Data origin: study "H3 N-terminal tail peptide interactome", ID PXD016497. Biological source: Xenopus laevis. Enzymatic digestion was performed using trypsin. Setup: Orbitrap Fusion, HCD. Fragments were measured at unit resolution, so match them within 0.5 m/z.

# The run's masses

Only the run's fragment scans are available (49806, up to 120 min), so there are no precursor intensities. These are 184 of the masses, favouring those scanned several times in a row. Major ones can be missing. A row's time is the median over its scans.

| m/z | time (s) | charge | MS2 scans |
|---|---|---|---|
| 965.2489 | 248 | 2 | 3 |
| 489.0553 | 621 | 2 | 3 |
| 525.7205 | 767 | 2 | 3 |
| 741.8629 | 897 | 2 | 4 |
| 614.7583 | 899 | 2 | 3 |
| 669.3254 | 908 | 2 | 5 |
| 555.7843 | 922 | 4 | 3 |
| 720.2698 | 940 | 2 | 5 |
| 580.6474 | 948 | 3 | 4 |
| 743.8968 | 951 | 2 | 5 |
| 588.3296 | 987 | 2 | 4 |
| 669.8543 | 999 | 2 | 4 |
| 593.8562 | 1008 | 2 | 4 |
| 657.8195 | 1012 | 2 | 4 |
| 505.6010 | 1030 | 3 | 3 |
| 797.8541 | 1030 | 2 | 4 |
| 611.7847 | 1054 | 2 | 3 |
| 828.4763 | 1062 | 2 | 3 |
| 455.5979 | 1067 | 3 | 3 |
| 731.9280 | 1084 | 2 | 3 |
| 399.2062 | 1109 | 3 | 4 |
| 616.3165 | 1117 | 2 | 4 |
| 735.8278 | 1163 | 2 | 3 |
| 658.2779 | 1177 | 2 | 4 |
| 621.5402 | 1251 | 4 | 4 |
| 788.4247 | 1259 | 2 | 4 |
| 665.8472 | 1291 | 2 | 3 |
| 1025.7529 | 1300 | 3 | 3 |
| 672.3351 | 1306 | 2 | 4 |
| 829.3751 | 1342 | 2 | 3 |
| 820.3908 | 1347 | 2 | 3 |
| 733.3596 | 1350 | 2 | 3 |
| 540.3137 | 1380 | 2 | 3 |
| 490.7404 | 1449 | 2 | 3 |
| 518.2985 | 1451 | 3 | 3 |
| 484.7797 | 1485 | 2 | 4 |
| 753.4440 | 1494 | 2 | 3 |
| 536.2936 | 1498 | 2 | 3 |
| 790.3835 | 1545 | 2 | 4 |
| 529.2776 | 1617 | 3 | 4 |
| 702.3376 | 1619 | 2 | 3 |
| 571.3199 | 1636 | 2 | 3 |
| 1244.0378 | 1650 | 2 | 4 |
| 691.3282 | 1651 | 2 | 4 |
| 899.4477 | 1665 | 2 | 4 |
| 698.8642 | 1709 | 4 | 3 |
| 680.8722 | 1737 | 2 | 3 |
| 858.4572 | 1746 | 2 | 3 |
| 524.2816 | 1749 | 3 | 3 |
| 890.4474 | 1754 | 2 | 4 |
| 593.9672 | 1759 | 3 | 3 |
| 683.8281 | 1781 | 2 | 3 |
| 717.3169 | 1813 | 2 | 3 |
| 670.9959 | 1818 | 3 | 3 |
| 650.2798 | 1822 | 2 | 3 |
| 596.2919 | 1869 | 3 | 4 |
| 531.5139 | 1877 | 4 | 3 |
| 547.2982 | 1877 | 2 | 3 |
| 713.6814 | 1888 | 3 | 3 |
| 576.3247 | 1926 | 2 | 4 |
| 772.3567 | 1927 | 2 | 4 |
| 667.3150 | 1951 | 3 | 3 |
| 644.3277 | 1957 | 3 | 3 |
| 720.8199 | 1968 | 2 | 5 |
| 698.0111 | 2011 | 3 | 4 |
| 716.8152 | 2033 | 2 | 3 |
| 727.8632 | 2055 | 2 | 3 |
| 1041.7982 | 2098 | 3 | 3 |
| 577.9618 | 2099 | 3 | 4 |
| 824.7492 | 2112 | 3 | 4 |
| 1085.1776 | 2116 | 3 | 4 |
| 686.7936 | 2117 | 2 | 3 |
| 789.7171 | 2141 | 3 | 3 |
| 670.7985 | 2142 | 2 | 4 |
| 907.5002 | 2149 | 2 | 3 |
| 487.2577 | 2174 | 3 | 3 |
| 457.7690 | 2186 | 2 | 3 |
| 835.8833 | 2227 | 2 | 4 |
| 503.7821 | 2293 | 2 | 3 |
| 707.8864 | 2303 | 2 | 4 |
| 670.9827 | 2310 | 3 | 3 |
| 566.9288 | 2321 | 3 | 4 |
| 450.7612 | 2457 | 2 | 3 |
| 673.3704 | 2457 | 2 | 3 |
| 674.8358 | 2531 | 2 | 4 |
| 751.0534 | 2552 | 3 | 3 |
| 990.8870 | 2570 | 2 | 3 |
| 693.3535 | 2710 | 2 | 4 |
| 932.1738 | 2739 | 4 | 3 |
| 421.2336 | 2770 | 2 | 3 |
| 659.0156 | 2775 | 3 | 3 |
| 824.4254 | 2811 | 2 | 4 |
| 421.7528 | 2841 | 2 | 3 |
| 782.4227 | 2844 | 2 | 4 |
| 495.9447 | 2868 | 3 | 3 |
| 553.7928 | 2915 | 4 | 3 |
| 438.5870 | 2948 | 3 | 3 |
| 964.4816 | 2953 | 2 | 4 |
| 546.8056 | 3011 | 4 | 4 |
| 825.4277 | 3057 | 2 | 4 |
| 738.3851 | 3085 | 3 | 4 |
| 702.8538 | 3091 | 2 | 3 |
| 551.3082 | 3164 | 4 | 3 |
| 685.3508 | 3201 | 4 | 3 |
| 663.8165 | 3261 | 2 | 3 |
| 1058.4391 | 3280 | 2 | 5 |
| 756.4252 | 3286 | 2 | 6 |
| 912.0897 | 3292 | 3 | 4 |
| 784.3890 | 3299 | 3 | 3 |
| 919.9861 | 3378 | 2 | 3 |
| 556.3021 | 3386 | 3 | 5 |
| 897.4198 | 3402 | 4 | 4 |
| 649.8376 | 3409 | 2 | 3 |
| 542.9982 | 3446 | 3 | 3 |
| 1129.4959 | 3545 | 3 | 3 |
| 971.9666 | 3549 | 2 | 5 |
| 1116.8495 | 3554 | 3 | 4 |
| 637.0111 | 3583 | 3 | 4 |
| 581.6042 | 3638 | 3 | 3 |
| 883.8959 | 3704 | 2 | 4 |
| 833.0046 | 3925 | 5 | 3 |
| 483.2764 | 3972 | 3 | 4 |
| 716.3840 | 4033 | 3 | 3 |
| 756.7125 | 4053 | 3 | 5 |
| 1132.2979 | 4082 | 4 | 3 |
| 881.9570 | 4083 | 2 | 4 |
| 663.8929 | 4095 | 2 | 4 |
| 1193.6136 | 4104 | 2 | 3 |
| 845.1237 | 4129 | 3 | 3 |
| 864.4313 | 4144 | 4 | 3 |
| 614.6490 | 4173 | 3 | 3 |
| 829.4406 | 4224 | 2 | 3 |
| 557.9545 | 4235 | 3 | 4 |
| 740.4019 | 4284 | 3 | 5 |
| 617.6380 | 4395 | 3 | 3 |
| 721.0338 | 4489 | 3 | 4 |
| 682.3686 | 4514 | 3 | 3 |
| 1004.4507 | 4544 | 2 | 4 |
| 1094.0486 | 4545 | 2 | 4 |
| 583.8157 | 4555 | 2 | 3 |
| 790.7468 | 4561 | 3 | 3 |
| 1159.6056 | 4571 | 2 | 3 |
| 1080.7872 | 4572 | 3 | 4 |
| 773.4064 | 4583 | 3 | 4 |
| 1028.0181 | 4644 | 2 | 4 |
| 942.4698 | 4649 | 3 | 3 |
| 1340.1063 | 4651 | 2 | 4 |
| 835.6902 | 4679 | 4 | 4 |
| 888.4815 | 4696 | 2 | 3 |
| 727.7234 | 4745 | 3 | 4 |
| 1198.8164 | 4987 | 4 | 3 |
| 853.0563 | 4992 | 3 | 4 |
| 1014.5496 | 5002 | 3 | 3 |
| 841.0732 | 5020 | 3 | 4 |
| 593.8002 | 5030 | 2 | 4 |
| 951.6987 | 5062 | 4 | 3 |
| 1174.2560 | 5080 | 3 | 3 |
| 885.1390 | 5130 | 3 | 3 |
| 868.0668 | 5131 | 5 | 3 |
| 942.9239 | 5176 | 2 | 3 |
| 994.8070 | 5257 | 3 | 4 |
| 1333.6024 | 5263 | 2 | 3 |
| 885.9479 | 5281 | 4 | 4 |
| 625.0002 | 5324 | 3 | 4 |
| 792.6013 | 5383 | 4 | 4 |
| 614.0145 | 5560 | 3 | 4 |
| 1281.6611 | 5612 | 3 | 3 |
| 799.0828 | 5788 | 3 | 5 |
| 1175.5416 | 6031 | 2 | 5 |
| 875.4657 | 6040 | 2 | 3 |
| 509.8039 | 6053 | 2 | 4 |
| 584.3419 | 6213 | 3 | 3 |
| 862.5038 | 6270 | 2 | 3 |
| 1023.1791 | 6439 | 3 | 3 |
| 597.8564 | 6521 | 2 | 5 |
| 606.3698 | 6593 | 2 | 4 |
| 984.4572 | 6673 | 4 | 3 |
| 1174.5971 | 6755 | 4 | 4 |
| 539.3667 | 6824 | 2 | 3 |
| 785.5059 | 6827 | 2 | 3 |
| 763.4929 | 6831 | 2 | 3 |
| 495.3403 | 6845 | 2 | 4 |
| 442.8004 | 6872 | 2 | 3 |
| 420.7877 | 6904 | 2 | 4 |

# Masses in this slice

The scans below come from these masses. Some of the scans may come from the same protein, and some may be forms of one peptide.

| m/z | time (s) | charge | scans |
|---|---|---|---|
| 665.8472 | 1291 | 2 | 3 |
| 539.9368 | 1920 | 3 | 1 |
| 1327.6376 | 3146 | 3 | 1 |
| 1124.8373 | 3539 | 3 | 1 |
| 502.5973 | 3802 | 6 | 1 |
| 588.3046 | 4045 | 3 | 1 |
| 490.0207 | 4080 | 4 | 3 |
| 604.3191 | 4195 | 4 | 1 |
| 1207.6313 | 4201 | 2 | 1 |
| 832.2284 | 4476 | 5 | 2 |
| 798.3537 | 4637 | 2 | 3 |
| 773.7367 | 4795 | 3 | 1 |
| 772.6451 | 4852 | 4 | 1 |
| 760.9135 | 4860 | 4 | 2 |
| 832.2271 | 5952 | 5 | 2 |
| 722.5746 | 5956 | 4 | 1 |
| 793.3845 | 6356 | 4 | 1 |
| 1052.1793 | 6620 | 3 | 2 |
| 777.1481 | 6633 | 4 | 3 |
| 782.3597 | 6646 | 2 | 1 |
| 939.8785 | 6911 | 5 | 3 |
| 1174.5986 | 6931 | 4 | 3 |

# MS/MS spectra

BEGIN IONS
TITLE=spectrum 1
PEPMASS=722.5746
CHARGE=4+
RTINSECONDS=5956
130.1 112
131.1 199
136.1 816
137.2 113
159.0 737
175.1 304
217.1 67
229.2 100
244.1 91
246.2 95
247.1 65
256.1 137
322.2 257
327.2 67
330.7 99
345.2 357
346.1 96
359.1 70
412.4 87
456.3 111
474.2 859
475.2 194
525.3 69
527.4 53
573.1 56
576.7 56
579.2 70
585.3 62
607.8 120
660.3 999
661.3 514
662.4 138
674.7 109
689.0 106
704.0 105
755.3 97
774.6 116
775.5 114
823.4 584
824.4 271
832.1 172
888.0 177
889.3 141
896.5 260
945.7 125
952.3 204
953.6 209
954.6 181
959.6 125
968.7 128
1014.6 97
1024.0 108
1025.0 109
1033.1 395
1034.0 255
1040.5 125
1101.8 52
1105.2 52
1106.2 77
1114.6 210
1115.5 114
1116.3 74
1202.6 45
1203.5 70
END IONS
Ion assignments:
y1 +R	175.1
y3 +VA	345.2
y4 +E	474.2
y5 +W	660.3
y5 2+	330.7
y6 +Y	823.4
y6 2+	412.4
y7 +E	952.3
y9 +YS	1202.6
y14 3+	607.8
b17 2+	968.7
b18 2+ +E	1033.1
b19 2+ +Y	1114.6
y3-H2O	327.2
y4-H2O	456.3
b3-H2O	256.1
b17-H2O 2+	959.6
b18-H2O 2+	1024.0
a2	131.1
y2 or a3	246.2
immonium Y	136.1
y4 M+1	475.2
y5 M+1	661.3
y6 M+1	824.4
ID: GTDQDTGIQLEKVFDYSEYWEVAR plus a calcium ion in place of two protons (+37.947 Da), site not determined
Certainty: probable, 90%

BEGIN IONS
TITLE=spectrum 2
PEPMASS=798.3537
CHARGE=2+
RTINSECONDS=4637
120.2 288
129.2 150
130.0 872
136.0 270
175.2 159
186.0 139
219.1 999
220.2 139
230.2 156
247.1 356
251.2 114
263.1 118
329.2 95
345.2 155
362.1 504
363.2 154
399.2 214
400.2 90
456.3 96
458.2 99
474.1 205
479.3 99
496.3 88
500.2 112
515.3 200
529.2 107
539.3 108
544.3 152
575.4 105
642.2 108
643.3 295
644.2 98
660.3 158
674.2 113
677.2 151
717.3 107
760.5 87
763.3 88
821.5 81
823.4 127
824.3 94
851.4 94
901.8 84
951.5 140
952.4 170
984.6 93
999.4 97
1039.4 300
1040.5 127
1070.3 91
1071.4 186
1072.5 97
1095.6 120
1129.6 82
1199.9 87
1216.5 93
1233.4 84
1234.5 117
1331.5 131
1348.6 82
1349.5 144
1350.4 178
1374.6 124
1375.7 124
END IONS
Ion assignments: nothing assigned
ID: no reliable match

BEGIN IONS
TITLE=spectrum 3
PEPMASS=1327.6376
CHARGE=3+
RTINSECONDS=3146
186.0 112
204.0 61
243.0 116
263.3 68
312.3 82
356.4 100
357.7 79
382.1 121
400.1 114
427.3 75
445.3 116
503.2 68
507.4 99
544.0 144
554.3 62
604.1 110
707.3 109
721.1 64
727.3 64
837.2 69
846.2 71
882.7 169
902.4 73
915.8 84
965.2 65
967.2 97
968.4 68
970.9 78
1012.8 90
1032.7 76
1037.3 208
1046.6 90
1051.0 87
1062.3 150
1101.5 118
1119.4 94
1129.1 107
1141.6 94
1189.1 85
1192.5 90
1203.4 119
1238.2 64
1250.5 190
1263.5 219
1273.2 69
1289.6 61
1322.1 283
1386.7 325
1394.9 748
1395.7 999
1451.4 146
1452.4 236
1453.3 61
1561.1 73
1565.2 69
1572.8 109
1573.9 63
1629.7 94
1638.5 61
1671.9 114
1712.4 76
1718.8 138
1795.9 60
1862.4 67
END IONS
Ion assignments:
y4	503.2
y9	1062.3
y10 +G	1119.4
y11 +M	1250.5
y15 2+	837.2
y25 2+	1394.9
y26 2+ +I	1451.4
y28 2+ +NE	1572.8
y30 2+ +YE	1718.8
b6	544.0
b7 +Y	707.3
b11	1192.5
b12 +P	1289.6
b24 2+	1322.1
y10-H2O	1101.5
ID: SGNADVYENEIPGGQYTNLHFQAHSMGLGNKFKEVK as its M+1 isotope
Certainty: probable, 90%

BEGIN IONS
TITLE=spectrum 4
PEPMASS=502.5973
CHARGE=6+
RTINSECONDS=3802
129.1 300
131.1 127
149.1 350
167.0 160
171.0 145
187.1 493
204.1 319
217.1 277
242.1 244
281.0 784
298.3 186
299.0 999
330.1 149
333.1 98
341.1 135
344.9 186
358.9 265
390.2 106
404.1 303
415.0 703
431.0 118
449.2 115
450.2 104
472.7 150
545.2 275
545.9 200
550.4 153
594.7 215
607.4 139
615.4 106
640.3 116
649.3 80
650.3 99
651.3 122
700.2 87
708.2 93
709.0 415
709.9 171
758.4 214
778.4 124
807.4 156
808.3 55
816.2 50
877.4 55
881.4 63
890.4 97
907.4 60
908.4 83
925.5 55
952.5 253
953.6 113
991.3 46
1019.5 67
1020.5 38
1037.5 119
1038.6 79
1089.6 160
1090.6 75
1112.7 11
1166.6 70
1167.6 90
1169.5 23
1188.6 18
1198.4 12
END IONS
Ion assignments:
y2 +GK	204.1
y3 +E	333.1
y4 +A	404.1
y6 +HV	640.3
y8 +QI	881.4
y9 +A	952.5
y10 +H	1089.6
y11 +V	1188.6
y12 2+ +L	651.3
y13 2+ +D	709.0
y14 2+ +V	758.4
y15 2+ +D	816.2
b2 +LQ	242.1
b3 +V	341.1
b5 +EH	607.4
b7 +TV	807.4
b8 +T	908.4
b9 +E	1037.5
b10 +E	1166.6
y1-H2O	129.1
b8-H2O	890.4
b9-H2O	1019.5
b7 M+1	808.3
y9 M+1	953.6
b9 M+1	1038.6
y10 M+1	1090.6
ID: LQVEHTVTEEITDVDLVHAQIHVAEGK
Certainty: confident, 99%

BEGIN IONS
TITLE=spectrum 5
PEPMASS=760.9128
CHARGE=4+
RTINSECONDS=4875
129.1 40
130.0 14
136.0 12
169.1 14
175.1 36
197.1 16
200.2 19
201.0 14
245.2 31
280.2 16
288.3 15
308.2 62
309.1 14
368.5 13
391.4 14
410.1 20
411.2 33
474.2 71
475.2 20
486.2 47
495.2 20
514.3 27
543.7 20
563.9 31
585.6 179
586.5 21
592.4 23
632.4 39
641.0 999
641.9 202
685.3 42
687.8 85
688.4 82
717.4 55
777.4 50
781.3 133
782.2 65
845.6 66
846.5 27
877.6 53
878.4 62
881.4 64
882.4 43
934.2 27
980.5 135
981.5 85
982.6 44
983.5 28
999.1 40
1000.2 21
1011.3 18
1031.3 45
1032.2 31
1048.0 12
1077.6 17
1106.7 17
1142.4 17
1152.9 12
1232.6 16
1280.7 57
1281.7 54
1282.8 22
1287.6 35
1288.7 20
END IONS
Ion assignments:
y1 +R	175.1
y4 +ILL	514.3
y10 2+	592.4
y11 +P	1280.7
y11 2+	641.0
y15 2+	877.6
y15 3+	585.6
y16 2+ +I	934.2
y18 2+ +PP	1031.3
y18 3+	687.8
b7	685.3
b9 +PV	881.4
b10 +V	980.5
b11 +P	1077.6
b13 +PI	1287.6
b9 M+1	882.4
b10 M+1	981.5
y11 M+1	1281.7
b13 M+1	1288.7
ID: AKPSSVDPVVPPIPM(ox)NDPPPGFRDILLR
Certainty: confident, 99%

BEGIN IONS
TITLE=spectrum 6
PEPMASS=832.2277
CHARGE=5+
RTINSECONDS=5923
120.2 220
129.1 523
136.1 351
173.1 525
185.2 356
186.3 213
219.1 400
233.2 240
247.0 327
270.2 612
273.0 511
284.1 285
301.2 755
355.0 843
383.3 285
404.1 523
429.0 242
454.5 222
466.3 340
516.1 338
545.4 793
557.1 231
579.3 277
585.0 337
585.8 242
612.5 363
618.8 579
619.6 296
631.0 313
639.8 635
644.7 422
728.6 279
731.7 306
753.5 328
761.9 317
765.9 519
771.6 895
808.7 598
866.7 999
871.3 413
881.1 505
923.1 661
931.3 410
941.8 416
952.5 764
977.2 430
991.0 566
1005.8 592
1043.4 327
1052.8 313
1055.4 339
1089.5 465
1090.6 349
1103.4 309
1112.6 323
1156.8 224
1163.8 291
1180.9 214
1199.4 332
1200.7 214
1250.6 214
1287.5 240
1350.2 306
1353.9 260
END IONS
Ion assignments:
y4	404.1
y7 +IHV	753.5
y9 +AQ	952.5
y10 +H	1089.5
y10 2+	545.4
y32 3+	1199.4
b2 +HY	301.2
b16 2+	977.2
b18 3+ +TE	728.6
b19 2+ +E	1156.8
b19 3+	771.6
a2	273.0
b22 3+ or y8	881.1
immonium F	120.2
immonium Y	136.1
y10 M+1	1090.6
ID: HYFIEVNSRLQVEHTVTEEITDVDLVHAQIHVAEGK as its M+1 isotope
Certainty: likely, 80%
Lower-ranked matches: anything else - unlikely, 20%

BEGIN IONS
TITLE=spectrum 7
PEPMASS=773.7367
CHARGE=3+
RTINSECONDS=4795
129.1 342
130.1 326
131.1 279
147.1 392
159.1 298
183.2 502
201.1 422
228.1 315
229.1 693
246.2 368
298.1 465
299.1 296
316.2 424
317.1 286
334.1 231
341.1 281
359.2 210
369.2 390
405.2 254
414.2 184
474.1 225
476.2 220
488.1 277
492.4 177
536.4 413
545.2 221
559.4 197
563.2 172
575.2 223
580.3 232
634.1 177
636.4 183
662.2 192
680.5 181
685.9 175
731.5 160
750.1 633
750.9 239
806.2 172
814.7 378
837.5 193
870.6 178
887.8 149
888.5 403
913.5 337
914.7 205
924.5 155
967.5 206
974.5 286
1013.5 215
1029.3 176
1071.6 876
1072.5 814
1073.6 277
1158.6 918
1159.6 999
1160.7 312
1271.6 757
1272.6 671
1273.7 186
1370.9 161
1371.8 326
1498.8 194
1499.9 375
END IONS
Ion assignments:
y1 +K	147.1
y2 +V	246.2
y3 +L	359.2
y5 +SL	559.4
y7 +YD	837.5
y8 +H	974.5
y9 +P	1071.6
y9 2+	536.4
y10 +S	1158.6
y10 2+	580.3
y11 +I	1271.6
y11 2+	636.4
y12 2+ +V	685.9
y14 +GA	1498.8
y14 2+	750.1
y15 2+ +Q(deam)	814.7
y18 2+ +SAF	967.5
b2 +LD	229.1
b3 +S	316.2
b5 +AS	474.1
b6 +A	545.2
b18 2+	924.5
y1-H2O	129.1
y2-H2O	228.1
b3-H2O	298.1
b4-H2O	369.2
a2	201.1
y11 M+1	1272.6
ID: LDSASAFQ(deam)GAVISPHYDSLLVK
Certainty: possible, 60%
Lower-ranked matches: LDSASAFQGAVISPHYDSLLVK as its M+1 isotope - unlikely, 30%

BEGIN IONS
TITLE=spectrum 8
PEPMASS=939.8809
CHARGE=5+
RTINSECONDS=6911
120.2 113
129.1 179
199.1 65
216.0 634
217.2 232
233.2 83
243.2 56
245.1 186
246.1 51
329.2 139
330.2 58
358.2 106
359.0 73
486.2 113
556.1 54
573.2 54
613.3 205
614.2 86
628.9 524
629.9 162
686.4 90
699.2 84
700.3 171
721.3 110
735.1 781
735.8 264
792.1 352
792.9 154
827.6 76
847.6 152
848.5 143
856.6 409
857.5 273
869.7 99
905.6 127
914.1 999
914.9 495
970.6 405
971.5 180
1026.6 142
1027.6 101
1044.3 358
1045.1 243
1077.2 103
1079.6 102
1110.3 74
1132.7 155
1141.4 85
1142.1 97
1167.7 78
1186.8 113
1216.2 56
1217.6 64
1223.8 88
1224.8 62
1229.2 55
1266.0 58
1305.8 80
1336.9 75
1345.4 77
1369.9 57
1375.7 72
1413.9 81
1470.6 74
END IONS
Ion assignments:
y5	613.3
y10 2+	628.9
y12 2+ +PD	735.1
y13 2+ +N	792.1
y14 2+ +E	856.6
y15 2+ +D	914.1
y16 2+ +I	970.6
y17 2+ +F	1044.3
y20 2+ +DTQ	1216.2
y21 2+ +V	1266.0
y31 3+	1223.8
b2 +TN	216.0
b3 +I	329.2
b5 +PF	573.2
b6 +L	686.4
b2-NH3	199.1
b5-NH3	556.1
b24-H2O 2+	1369.9
immonium F	120.2
y5 M+1	614.2
ID: TNIPFLQNVLNNNQFLHGTVDTQFIDENPDLFNLRPVQNR
Certainty: probable, 90%

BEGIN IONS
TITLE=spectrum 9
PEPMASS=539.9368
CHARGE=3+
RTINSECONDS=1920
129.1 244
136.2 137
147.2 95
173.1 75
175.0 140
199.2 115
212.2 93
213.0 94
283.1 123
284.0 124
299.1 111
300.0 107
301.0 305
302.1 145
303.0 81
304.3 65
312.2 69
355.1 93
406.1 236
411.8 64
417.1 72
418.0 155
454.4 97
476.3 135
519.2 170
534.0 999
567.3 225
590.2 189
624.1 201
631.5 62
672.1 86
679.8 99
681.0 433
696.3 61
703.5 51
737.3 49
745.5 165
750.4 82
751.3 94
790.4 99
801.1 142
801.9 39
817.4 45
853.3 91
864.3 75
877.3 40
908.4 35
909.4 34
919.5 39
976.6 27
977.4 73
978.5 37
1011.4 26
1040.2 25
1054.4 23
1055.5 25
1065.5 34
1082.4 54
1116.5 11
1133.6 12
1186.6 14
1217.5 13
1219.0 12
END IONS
Ion assignments:
y1 +R	175.0
y3 +QC	406.1
y4 +I	519.2
y5 +A	590.2
y7 +GC	750.4
y8 +N	864.3
y9 +I	977.4
y10 +R	1133.6
y10 2+	567.3
y12 2+ +NI	681.0
y13 2+ +E	745.5
b3-NH3	355.1
b6-NH3	737.3
b8-NH3	908.4
b9-NH3	1011.4
b10-NH3	1082.4
b8-H2O 2+ or y12 3+	454.4
y11 2+ or b5-NH3	624.1
parent-H2O 3+	534.0
y9 M+1	978.5
ID: QENIRINGCAIQCR
Certainty: confident, 99%

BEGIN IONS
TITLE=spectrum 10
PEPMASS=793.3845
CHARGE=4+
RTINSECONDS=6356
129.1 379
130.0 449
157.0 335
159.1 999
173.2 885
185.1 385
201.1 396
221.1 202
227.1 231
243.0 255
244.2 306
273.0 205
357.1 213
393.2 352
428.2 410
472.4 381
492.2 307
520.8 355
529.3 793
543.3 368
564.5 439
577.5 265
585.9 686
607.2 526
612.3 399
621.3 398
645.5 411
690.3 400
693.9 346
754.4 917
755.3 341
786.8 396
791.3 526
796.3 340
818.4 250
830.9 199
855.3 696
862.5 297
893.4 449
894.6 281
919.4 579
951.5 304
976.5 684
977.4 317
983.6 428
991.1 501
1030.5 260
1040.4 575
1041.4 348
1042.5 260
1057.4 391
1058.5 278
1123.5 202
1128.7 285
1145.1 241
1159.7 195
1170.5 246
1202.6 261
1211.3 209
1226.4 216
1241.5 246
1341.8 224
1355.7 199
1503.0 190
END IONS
Ion assignments:
y3 +AM(ox)R	393.2
y4 +V	492.2
y5 +D	607.2
y6 +F	754.4
y7 +T	855.3
y7 2+	428.2
y9 +GA	983.6
y10 +G	1040.4
y10 2+	520.8
y11 +W	1226.4
b2 +IA	185.1
b10 2+	564.5
b11 +N	1241.5
b11 2+	621.3
b20 2+	1123.5
a2 or y1-H2O	157.0
immonium W	159.1
y6 M+1	755.3
y10 M+1	1041.4
ID: IAPFVSHNFNNLFSLENWGGATFDVAM(ox)R
Certainty: probable, 90%

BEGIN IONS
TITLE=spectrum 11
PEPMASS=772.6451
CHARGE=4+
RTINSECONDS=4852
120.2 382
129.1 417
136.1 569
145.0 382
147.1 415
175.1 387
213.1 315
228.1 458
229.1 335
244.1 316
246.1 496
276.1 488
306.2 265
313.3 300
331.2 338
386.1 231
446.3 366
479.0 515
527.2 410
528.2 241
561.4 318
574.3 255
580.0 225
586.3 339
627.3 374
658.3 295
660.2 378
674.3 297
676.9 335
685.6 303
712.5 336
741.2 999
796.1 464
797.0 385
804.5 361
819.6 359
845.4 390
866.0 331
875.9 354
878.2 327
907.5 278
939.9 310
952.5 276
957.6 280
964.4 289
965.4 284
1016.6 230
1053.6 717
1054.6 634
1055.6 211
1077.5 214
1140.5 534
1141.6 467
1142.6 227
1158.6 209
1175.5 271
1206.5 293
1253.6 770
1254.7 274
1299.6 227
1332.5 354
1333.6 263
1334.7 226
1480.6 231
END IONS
Ion assignments: nothing assigned
ID: none found

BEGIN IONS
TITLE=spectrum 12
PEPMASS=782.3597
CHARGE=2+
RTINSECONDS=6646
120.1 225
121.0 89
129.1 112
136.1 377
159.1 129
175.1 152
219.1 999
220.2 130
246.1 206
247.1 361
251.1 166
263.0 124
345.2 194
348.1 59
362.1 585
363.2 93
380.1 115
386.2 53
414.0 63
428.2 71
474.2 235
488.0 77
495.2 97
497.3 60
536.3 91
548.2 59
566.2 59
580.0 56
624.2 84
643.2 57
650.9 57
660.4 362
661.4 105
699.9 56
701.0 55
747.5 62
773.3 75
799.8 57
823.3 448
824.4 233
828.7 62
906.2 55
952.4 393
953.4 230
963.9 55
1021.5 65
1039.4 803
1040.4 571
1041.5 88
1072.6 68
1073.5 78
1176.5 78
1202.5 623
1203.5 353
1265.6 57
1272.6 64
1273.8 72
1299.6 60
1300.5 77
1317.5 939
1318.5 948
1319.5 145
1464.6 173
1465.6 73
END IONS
Relative to scan 1, this peptide measures about 1323.56 Da lighter. Recurring here: scan 1's y1, y3, y4, y5, y6, y7 and y9.
Ion assignments:
y1 +R	175.1
y2 +A	246.1
y3 +V	345.2
y4 +E	474.2
y5 +W	660.4
y6 +Y	823.3
y7 +E	952.4
y8 +S	1039.4
y9 +Y	1202.5
y10 +D	1317.5
y11 +F	1464.6
b2 +VF	247.1
b3 +D	362.1
b10	1318.5
y8-H2O	1021.5
y10-H2O	1299.6
a2	219.1
a4	497.3
parent-H2O 2+	773.3
immonium F	120.1
immonium Y	136.1
immonium W	159.1
b3 M+1	363.2
y5 M+1	661.4
y6 M+1	824.4
y7 M+1	953.4
y8 M+1	1040.4
y9 M+1	1203.5
b10 M+1	1319.5
y11 M+1	1465.6
ID: VFDYSEYWEVAR
Certainty: confident, 99%

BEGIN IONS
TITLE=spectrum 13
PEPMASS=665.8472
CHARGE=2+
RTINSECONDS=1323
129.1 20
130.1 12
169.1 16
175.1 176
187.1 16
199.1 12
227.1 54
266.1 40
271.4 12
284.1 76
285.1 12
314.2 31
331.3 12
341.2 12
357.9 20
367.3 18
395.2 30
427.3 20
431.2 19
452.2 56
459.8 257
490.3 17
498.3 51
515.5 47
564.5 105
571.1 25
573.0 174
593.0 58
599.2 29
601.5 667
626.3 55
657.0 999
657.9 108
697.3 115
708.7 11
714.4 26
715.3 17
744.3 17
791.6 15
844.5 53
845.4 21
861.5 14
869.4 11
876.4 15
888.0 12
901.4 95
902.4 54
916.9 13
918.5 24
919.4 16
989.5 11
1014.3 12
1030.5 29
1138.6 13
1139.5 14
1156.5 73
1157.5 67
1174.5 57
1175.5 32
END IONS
Ion assignments:
y1 +R	175.1
y4 +AIR	515.5
y6 +AQ	714.4
y6 2+	357.9
y8 +GF	918.5
y8 2+	459.8
y10 2+ +PE	573.0
y11 2+ +G	601.5
b3 +EGP	284.1
b11	1156.5
y2-NH3	314.2
y3-NH3	427.3
y4-NH3	498.3
y5-NH3	626.3
y6-NH3	697.3
y7-NH3	844.5
y8-NH3	901.4
y9-NH3	1030.5
b3-H2O	266.1
b4-H2O	395.2
b5-H2O	452.2
b6-H2O	599.2
parent-H2O 2+	657.0
y7-NH3 M+1	845.4
y8-NH3 M+1	902.4
y8 M+1	919.4
b11 M+1	1157.5
ID: EGPEGFAQAIRR
Certainty: confident, 99%

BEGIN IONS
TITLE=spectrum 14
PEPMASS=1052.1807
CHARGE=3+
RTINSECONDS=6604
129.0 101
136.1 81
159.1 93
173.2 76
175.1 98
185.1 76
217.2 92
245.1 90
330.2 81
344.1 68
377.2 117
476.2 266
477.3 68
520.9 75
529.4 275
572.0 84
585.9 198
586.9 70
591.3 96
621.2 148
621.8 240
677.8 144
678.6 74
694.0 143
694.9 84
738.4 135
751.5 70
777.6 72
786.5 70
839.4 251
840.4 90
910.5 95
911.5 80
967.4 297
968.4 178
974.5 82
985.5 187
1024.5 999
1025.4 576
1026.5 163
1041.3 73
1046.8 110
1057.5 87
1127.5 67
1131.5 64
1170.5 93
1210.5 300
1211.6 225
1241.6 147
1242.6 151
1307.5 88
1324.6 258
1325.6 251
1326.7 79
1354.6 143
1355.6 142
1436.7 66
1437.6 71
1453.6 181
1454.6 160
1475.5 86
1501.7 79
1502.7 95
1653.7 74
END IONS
Compared with scan 10, the neutral mass is about 15.99 Da lighter. Shared peaks include scan 10's b2 and b11. Shifted by that mass: scan 10's y3 to 377.2, y4 to 476.2, y5 to 591.3, y6 to 738.4, y7 to 839.4.
Ion assignments:
y1 +R	175.1
y3 +AM	377.2
y4 +V	476.2
y5 +D	591.3
y6 +F	738.4
y7 +T	839.4
y8 +A	910.5
y9 +G	967.4
y10 +G	1024.5
y11 +W	1210.5
y12 +N	1324.6
y13 +E	1453.6
y15 +SL	1653.7
y25 2+	1437.6
b2 +IA	185.1
b10	1127.5
b11 +N	1241.6
b11 2+	621.8
b12 +L	1354.6
b12 2+	677.8
b13 +F	1501.7
b13 2+	751.5
y12-NH3	1307.5
y13-NH3	1436.7
a9	985.5
b18-NH3 2+ or b18-H2O 2+	1057.5
immonium W	159.1
y4 M+1	477.3
y7 M+1	840.4
y9 M+1	968.4
y10 M+1	1025.4
y11 M+1	1211.6
y12 M+1	1325.6
b12 M+1	1355.6
y13 M+1	1454.6
ID: IAPFVSHNFNNLFSLENWGGATFDVAMR
Certainty: confident, 99%

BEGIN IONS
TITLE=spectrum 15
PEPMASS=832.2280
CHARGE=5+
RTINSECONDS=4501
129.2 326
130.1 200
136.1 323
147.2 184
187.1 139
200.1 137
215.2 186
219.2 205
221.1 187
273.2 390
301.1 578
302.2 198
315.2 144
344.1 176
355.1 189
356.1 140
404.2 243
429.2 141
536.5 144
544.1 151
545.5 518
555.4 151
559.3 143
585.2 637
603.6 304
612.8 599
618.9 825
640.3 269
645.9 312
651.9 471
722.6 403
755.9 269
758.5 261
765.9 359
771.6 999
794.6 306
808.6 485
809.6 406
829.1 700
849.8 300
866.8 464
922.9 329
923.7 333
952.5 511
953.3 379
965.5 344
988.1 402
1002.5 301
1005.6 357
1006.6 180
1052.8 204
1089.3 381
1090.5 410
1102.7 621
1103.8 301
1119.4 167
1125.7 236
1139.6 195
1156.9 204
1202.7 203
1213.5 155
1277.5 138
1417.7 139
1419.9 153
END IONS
Ion assignments:
y1 +K	147.2
y4 +AEG	404.2
y6 +HV	640.3
y9 +AQI	952.5
y10 +H	1089.3
y10 2+	545.5
y14 2+	758.5
y20 2+	1102.7
y22 2+ +TV	1202.7
b2 +HY	301.1
b13 2+	808.6
b19 2+	1156.9
b19 3+	771.6
b20 2+ +I	1213.5
y2-NH3	187.1
y3-H2O	315.2
a2	273.2
immonium Y	136.1
ID: HYFIEVNSRLQVEHTVTEEITDVDLVHAQIHVAEGK as its M+1 isotope
Certainty: probable, 85%
Lower-ranked matches: anything else - unlikely, 15%

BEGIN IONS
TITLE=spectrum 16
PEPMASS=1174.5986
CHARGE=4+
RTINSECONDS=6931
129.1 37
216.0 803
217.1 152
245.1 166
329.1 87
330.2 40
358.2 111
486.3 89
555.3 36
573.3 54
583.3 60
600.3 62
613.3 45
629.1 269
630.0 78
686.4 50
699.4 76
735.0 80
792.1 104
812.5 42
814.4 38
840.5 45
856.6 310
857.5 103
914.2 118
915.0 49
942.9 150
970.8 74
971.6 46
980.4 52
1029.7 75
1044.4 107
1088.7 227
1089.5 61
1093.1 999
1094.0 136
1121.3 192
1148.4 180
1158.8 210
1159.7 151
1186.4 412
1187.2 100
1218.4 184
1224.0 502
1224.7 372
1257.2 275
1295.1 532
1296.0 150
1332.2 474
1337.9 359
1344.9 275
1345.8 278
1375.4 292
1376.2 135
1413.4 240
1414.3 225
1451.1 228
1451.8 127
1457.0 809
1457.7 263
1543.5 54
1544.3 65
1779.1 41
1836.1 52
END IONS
The same neutral mass as scan 8, at another charge and at about the same time. The peaks in common include that scan's y10 2+, y12 2+, y13 2+, y14 2+, y15 2+, y16 2+, y17 2+ and y31 3+.
Ion assignments:
y5	613.3
y10 2+	629.1
y12 2+ +PD	735.0
y13 2+ +N	792.1
y14 2+ +E	856.6
y15 2+ +D	914.2
y16 2+ +I	970.8
y17 2+ +F	1044.4
y19 2+ +TQ	1158.8
y23 2+	1344.9
y24 2+ +H	1413.4
y25 3+ +L	980.4
y26 2+ +F	1543.5
y30 3+	1186.4
y31 3+ +L	1224.0
y33 3+ +NV	1295.1
y35 3+ +LQ	1375.4
b2 +TN	216.0
b3 +I	329.1
b5 +PF	573.3
b6 +L	686.4
b7 +Q	814.4
y12-NH3	1451.8
b5-H2O	555.3
ID: TNIPFLQNVLNNNQFLHGTVDTQFIDENPDLFNLRPVQNR
Certainty: confident, 99%

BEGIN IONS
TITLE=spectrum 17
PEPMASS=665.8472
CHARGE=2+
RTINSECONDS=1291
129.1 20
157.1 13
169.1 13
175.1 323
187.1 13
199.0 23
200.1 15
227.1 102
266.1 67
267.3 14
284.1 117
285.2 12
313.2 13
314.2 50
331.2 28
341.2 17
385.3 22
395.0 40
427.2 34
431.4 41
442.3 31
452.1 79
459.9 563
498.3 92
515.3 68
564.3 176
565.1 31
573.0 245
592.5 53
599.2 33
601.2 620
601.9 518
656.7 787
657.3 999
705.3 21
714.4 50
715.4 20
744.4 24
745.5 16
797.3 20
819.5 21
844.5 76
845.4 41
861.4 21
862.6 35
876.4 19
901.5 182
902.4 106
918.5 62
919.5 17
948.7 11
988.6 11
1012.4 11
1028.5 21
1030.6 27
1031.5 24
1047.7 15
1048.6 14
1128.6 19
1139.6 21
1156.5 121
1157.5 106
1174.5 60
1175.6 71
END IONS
The same precursor as scan 13. Shared peaks include that scan's b11, y1, y4, y6, y8, y8 2+, y10 2+ and y11 2+.
Ion assignments:
y1 +R	175.1
y2 +R	331.2
y4 +AI	515.3
y6 +AQ	714.4
y7 +F	861.4
y7 2+	431.4
y8 +G	918.5
y8 2+	459.9
y10 2+ +PE	573.0
y11 2+ +G	601.2
b3 +EGP	284.1
b11	1156.5
y1-H2O	157.1
y2-H2O	313.2
y2-NH3	314.2
y3-NH3	427.2
y4-NH3	498.3
y7-NH3	844.5
y8-NH3	901.5
y9-NH3	1030.6
b2-H2O	169.1
b3-H2O	266.1
b4-H2O	395.0
b5-H2O	452.1
b6-H2O	599.2
b11-NH3	1139.6
y10-H2O 2+ or y10-NH3 2+	564.3
parent-H2O 2+	656.7
y6 M+1	715.4
y7-NH3 M+1	845.4
y8-NH3 M+1	902.4
y8 M+1	919.5
b11 M+1	1157.5
ID: EGPEGFAQAIRR
Certainty: confident, 99%

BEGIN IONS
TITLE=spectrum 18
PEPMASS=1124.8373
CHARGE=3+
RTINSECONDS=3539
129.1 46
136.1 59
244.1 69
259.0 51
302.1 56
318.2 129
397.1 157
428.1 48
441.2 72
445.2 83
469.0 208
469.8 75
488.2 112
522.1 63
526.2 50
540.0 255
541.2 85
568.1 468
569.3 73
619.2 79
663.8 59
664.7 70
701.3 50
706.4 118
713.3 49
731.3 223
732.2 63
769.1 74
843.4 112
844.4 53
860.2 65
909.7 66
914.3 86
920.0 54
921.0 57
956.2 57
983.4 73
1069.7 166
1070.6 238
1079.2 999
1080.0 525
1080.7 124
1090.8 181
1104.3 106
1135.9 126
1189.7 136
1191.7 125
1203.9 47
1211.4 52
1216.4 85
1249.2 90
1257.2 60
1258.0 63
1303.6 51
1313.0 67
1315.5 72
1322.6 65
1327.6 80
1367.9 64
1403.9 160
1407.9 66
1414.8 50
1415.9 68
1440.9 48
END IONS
Ion assignments:
y3 +GNK	318.2
y5 +GL	488.2
y6 +M	619.2
y7 +S	706.4
y8 +H	843.4
y9 +A	914.3
y11 +FQ	1189.7
y12 2+ +H	663.8
y16 2+	909.7
y20 2+	1079.2
y21 2+ +I	1135.9
b3 +SGN	259.0
b5 +AD(al)	469.0
b6 +V	568.1
b7 +Y	731.3
b8 +E	860.2
b11 +NEI	1216.4
y1-H2O	129.1
y2-NH3	244.1
b7-H2O	713.3
a4	302.1
a5	441.2
a6	540.0
immonium Y	136.1
b5 M+1	469.8
b6 M+1	569.3
b7 M+1	732.2
y8 M+1	844.4
ID: SGNADVYENEIPGGQYTNLHFQAHSMGLGNK with an aluminium ion in place of three protons (+23.958 Da); the site is not settled
Certainty: probable, 90%

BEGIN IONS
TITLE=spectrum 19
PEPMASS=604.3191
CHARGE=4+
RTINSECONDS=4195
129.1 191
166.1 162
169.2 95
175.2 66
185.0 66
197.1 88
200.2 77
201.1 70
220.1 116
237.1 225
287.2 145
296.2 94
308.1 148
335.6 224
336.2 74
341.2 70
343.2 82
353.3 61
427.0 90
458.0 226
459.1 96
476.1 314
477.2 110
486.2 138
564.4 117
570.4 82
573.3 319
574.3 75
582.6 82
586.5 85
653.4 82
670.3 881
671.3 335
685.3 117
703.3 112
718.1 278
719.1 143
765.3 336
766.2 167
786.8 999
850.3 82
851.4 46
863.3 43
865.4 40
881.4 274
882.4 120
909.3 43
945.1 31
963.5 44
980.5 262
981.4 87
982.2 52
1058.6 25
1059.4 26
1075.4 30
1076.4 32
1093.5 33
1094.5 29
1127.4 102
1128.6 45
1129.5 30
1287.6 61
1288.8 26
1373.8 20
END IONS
Relative to scan 5, the neutral mass is about 626.37 Da lighter. Shared peaks include that scan's b7, b9, b10, b13 and y1. Moved by the same mass, divided by the ion's charge: that scan's y15 2+ to 564.4 (y10 2+ here), y18 2+ to 718.1 (y13 2+ here).
Ion assignments:
y1 +R	175.2
y4 +PGF	476.1
y5 +P	573.3
y5 2+	287.2
y6 +P	670.3
y6 2+	335.6
y10	1127.4
y10 2+	564.4
y13 2+ +PPI	718.1
y16 2+ +PVV	865.4
b2 +AK	200.2
b6	570.4
b7 +D	685.3
b7 2+	343.2
b9 +PV	881.4
b10 +V	980.5
b13 +PPI	1287.6
y6-NH3	653.4
b8-NH3	765.3
y4 M+1	477.2
y5 M+1	574.3
y6 M+1	671.3
b8-NH3 M+1	766.2
b9 M+1	882.4
b10 M+1	981.4
y10 M+1	1128.6
b13 M+1	1288.8
ID: AKPSSVDPVVPPIPMNDPPPGFR
Certainty: confident, 99%

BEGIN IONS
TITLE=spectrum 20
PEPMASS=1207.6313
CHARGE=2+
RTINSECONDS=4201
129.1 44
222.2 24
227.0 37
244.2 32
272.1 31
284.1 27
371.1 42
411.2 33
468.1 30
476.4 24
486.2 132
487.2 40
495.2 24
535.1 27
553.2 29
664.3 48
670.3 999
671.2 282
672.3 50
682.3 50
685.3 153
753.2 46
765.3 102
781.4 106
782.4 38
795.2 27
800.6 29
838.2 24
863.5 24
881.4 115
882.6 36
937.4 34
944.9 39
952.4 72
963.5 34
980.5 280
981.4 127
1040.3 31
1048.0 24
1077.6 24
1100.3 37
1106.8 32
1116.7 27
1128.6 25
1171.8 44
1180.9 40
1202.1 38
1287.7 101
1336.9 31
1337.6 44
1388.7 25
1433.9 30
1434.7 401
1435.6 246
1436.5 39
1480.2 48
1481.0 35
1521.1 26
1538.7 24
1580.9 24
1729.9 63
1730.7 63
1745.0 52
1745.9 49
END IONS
The same neutral mass as scan 19, at another charge and at about the same time. Shared peaks include scan 19's b7, b9, b10, b13 and y6.
Ion assignments:
y6	670.3
y12	1337.6
y13 +P	1434.7
y16 +PVV	1729.9
b7	685.3
b9 +PV	881.4
b10 +V	980.5
b11 +P	1077.6
b13 +PI	1287.7
b17	1745.0
b6-NH3	553.2
b8-NH3	765.3
b9-H2O	863.5
b10-NH3	963.5
y6 M+1	671.2
b10 M+1	981.4
y13 M+1	1435.6
y16 M+1	1730.7
b17 M+1	1745.9
ID: AKPSSVDPVVPPIPMNDPPPGFR
Certainty: probable, 90%

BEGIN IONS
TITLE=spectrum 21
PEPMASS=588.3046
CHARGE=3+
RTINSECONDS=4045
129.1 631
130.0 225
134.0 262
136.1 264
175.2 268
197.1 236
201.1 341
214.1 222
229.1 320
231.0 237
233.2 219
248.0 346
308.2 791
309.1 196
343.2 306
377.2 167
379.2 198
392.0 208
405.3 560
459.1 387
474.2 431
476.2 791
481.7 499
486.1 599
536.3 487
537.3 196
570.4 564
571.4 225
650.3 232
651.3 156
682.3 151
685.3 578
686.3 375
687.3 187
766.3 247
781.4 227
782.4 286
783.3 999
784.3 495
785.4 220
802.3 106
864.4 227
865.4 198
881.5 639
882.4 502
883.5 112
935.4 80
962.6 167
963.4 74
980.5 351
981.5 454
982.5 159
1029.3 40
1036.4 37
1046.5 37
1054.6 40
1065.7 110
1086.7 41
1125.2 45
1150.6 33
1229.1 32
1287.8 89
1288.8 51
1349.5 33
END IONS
Compared with scan 19, the neutral mass is about 651.36 Da lighter. Shared peaks include that scan's b6, b7, b7 2+, b9, b10 and b13. Shifted by that mass: scan 19's y10 to 476.2 (y4 here).
Ion assignments:
y1 +D	134.0
y2 +N	248.0
y3 +M	379.2
y4 +P	476.2
y6 +PI	686.3
y7 +P	783.3
y9 +VV	981.5
b6	570.4
b7 +D	685.3
b7 2+	343.2
b8 +P	782.4
b8 2+	392.0
b9 +V	881.5
b10 +V	980.5
b13 +PPI	1287.8
y2-NH3	231.0
y7-NH3	766.3
b10-H2O	962.6
b10-H2O 2+	481.7
y8-H2O or b9-NH3	864.4
b6 M+1	571.4
y6 M+1	687.3
y7 M+1	784.3
y9 M+1	982.5
b13 M+1	1288.8
ID: AKPSSVDPVVPPIPMND
Certainty: confident, 98%

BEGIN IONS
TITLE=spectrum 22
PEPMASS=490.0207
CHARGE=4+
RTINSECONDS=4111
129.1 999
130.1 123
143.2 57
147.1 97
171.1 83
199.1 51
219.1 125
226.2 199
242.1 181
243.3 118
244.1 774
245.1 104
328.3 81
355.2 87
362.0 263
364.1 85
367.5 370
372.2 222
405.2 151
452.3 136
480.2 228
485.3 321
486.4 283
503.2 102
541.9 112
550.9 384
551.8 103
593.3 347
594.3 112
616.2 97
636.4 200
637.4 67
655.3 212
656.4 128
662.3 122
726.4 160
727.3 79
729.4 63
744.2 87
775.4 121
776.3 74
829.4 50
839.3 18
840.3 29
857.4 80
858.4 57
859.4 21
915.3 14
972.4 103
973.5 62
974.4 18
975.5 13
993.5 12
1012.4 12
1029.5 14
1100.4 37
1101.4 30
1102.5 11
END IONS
Ion assignments:
y1 +K	147.1
y2 +P	244.1
y3 +K	372.2
y4 +L	485.3
y6 +GL	655.3
y6 2+	328.3
y7 +A	726.4
y9 +DM	972.4
b2 +AG	129.1
b5 +THI	480.2
b6 +L	593.3
b7 +C(triox)	744.2
b10 +IKD	1100.4
b11 2+ +M	616.2
y2-H2O	226.2
y3-NH3	355.2
a8	829.4
b10 3+ or y10 3+	367.5
y11 3+ or b11-H2O 3+	405.2
b10-H2O 2+ or y10-H2O 2+	541.9
b10 2+ or y10 2+	550.9
b6 M+1	594.3
y7 M+1	727.3
y9 M+1	973.5
b10 M+1	1101.4
ID: AGTHILC(triox)IKDMAGLLKPK
Certainty: probable, 90%

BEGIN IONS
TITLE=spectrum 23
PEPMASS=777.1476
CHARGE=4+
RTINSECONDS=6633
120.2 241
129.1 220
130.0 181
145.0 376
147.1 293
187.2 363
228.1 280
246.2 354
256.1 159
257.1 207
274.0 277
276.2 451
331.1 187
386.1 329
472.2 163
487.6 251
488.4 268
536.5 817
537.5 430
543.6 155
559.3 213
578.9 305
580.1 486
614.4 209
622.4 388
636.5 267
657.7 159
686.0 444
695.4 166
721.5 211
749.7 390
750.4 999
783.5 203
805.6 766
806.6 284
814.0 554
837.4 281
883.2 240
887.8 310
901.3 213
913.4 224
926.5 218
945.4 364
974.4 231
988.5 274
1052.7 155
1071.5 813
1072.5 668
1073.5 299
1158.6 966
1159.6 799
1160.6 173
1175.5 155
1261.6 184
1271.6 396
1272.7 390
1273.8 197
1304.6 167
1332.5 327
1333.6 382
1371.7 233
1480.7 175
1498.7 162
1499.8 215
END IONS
Ion assignments:
y1 +K	147.1
y2 +V	246.2
y4 +LL	472.2
y5 +S	559.3
y7 +YD	837.4
y8 +H	974.4
y9 +P	1071.5
y10 +S	1158.6
y11 +I	1271.6
y11 2+	636.5
y12 2+ +V	686.0
y13 2+ +A	721.5
y14 +G	1498.7
y15 2+ +Q	814.0
y16 2+ +F	887.8
b2 +SG	145.0
b3 +E	274.0
b4 +G	331.1
b9	901.3
b13	1261.6
b14 +A	1332.5
y1-H2O	129.1
y2-H2O	228.1
b3-H2O	256.1
a10	988.5
a14	1304.6
immonium F	120.2
y9 M+1	1072.5
y11 M+1	1272.7
ID: SGEGMGIRLDSASAFQGAVISPHYDSLLVK
Certainty: confident, 99%

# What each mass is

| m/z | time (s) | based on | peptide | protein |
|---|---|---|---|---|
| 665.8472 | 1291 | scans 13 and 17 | EGPEGFAQAIRR | Pyruvate carboxylase (A0A1L8GCZ4) |
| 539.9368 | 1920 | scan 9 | QENIRINGCAIQCR | Pyruvate carboxylase (A0A1L8GCZ4) |
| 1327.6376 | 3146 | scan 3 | SGNADVYENEIPGGQYTNLHFQAHSMGLGNKFKEVK as its M+1 isotope | Pyruvate carboxylase (A0A1L8GCZ4) |
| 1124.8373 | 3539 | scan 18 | SGNADVYENEIPGGQYTNLHFQAHSMGLGNK + an aluminium ion in place of three protons (+23.958 Da) (site open) | Pyruvate carboxylase (A0A1L8GCZ4) |
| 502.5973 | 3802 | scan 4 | LQVEHTVTEEITDVDLVHAQIHVAEGK | Pyruvate carboxylase (A0A1L8GCZ4) |
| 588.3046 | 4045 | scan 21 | AKPSSVDPVVPPIPMND | Pyruvate carboxylase (A0A1L8GCZ4) |
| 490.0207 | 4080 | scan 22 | AGTHILC(triox)IKDMAGLLKPK | Pyruvate carboxylase (A0A1L8GCZ4) |
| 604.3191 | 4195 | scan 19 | AKPSSVDPVVPPIPMNDPPPGFR | Pyruvate carboxylase (A0A1L8GCZ4) |
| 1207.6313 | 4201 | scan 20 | AKPSSVDPVVPPIPMNDPPPGFR | Pyruvate carboxylase (A0A1L8GCZ4) |
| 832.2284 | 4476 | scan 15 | HYFIEVNSRLQVEHTVTEEITDVDLVHAQIHVAEGK as its M+1 isotope | Pyruvate carboxylase (A0A1L8GCZ4) |
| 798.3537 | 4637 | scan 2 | unknown | - |
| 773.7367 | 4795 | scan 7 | LDSASAFQ(deam)GAVISPHYDSLLVK (uncertain) | Pyruvate carboxylase (A0A1L8GCZ4) |
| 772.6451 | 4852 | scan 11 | unknown | - |
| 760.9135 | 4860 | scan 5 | AKPSSVDPVVPPIPM(ox)NDPPPGFRDILLR | Pyruvate carboxylase (A0A1L8GCZ4) |
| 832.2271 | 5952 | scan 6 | HYFIEVNSRLQVEHTVTEEITDVDLVHAQIHVAEGK as its M+1 isotope (uncertain) | Pyruvate carboxylase (A0A1L8GCZ4), if the peptide is right |
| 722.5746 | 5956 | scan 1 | GTDQDTGIQLEKVFDYSEYWEVAR with a calcium ion in place of two protons (+37.947 Da) (unlocalised) | Pyruvate carboxylase (A0A1L8GCZ4) |
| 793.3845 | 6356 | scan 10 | IAPFVSHNFNNLFSLENWGGATFDVAM(ox)R | Pyruvate carboxylase (A0A1L8GCZ4) |
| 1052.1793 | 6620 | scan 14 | IAPFVSHNFNNLFSLENWGGATFDVAMR | Pyruvate carboxylase (A0A1L8GCZ4) |
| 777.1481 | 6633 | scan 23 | SGEGMGIRLDSASAFQGAVISPHYDSLLVK | Pyruvate carboxylase (A0A1L8GCZ4) |
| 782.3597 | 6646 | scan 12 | VFDYSEYWEVAR | Pyruvate carboxylase (A0A1L8GCZ4) |
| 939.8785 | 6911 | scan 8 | TNIPFLQNVLNNNQFLHGTVDTQFIDENPDLFNLRPVQNR | Pyruvate carboxylase (A0A1L8GCZ4) |
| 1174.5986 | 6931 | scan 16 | TNIPFLQNVLNNNQFLHGTVDTQFIDENPDLFNLRPVQNR | Pyruvate carboxylase (A0A1L8GCZ4) |

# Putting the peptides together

- Scans 1, 3, 4, 5, 7, 8, 9, 10, 12, 13, 14, 15, 16, 17, 18, 19, 20, 21, 22 and 23: 16 peptides of Pyruvate carboxylase (LOC108715122, A0A1L8GCZ4). These scans cover residues 320-355, 364-377, 399-428, 457-496, 520-559, 590-617, 733-750, 819-842 and 856-891 of its 1177 residues. Scan 6 may belong here too.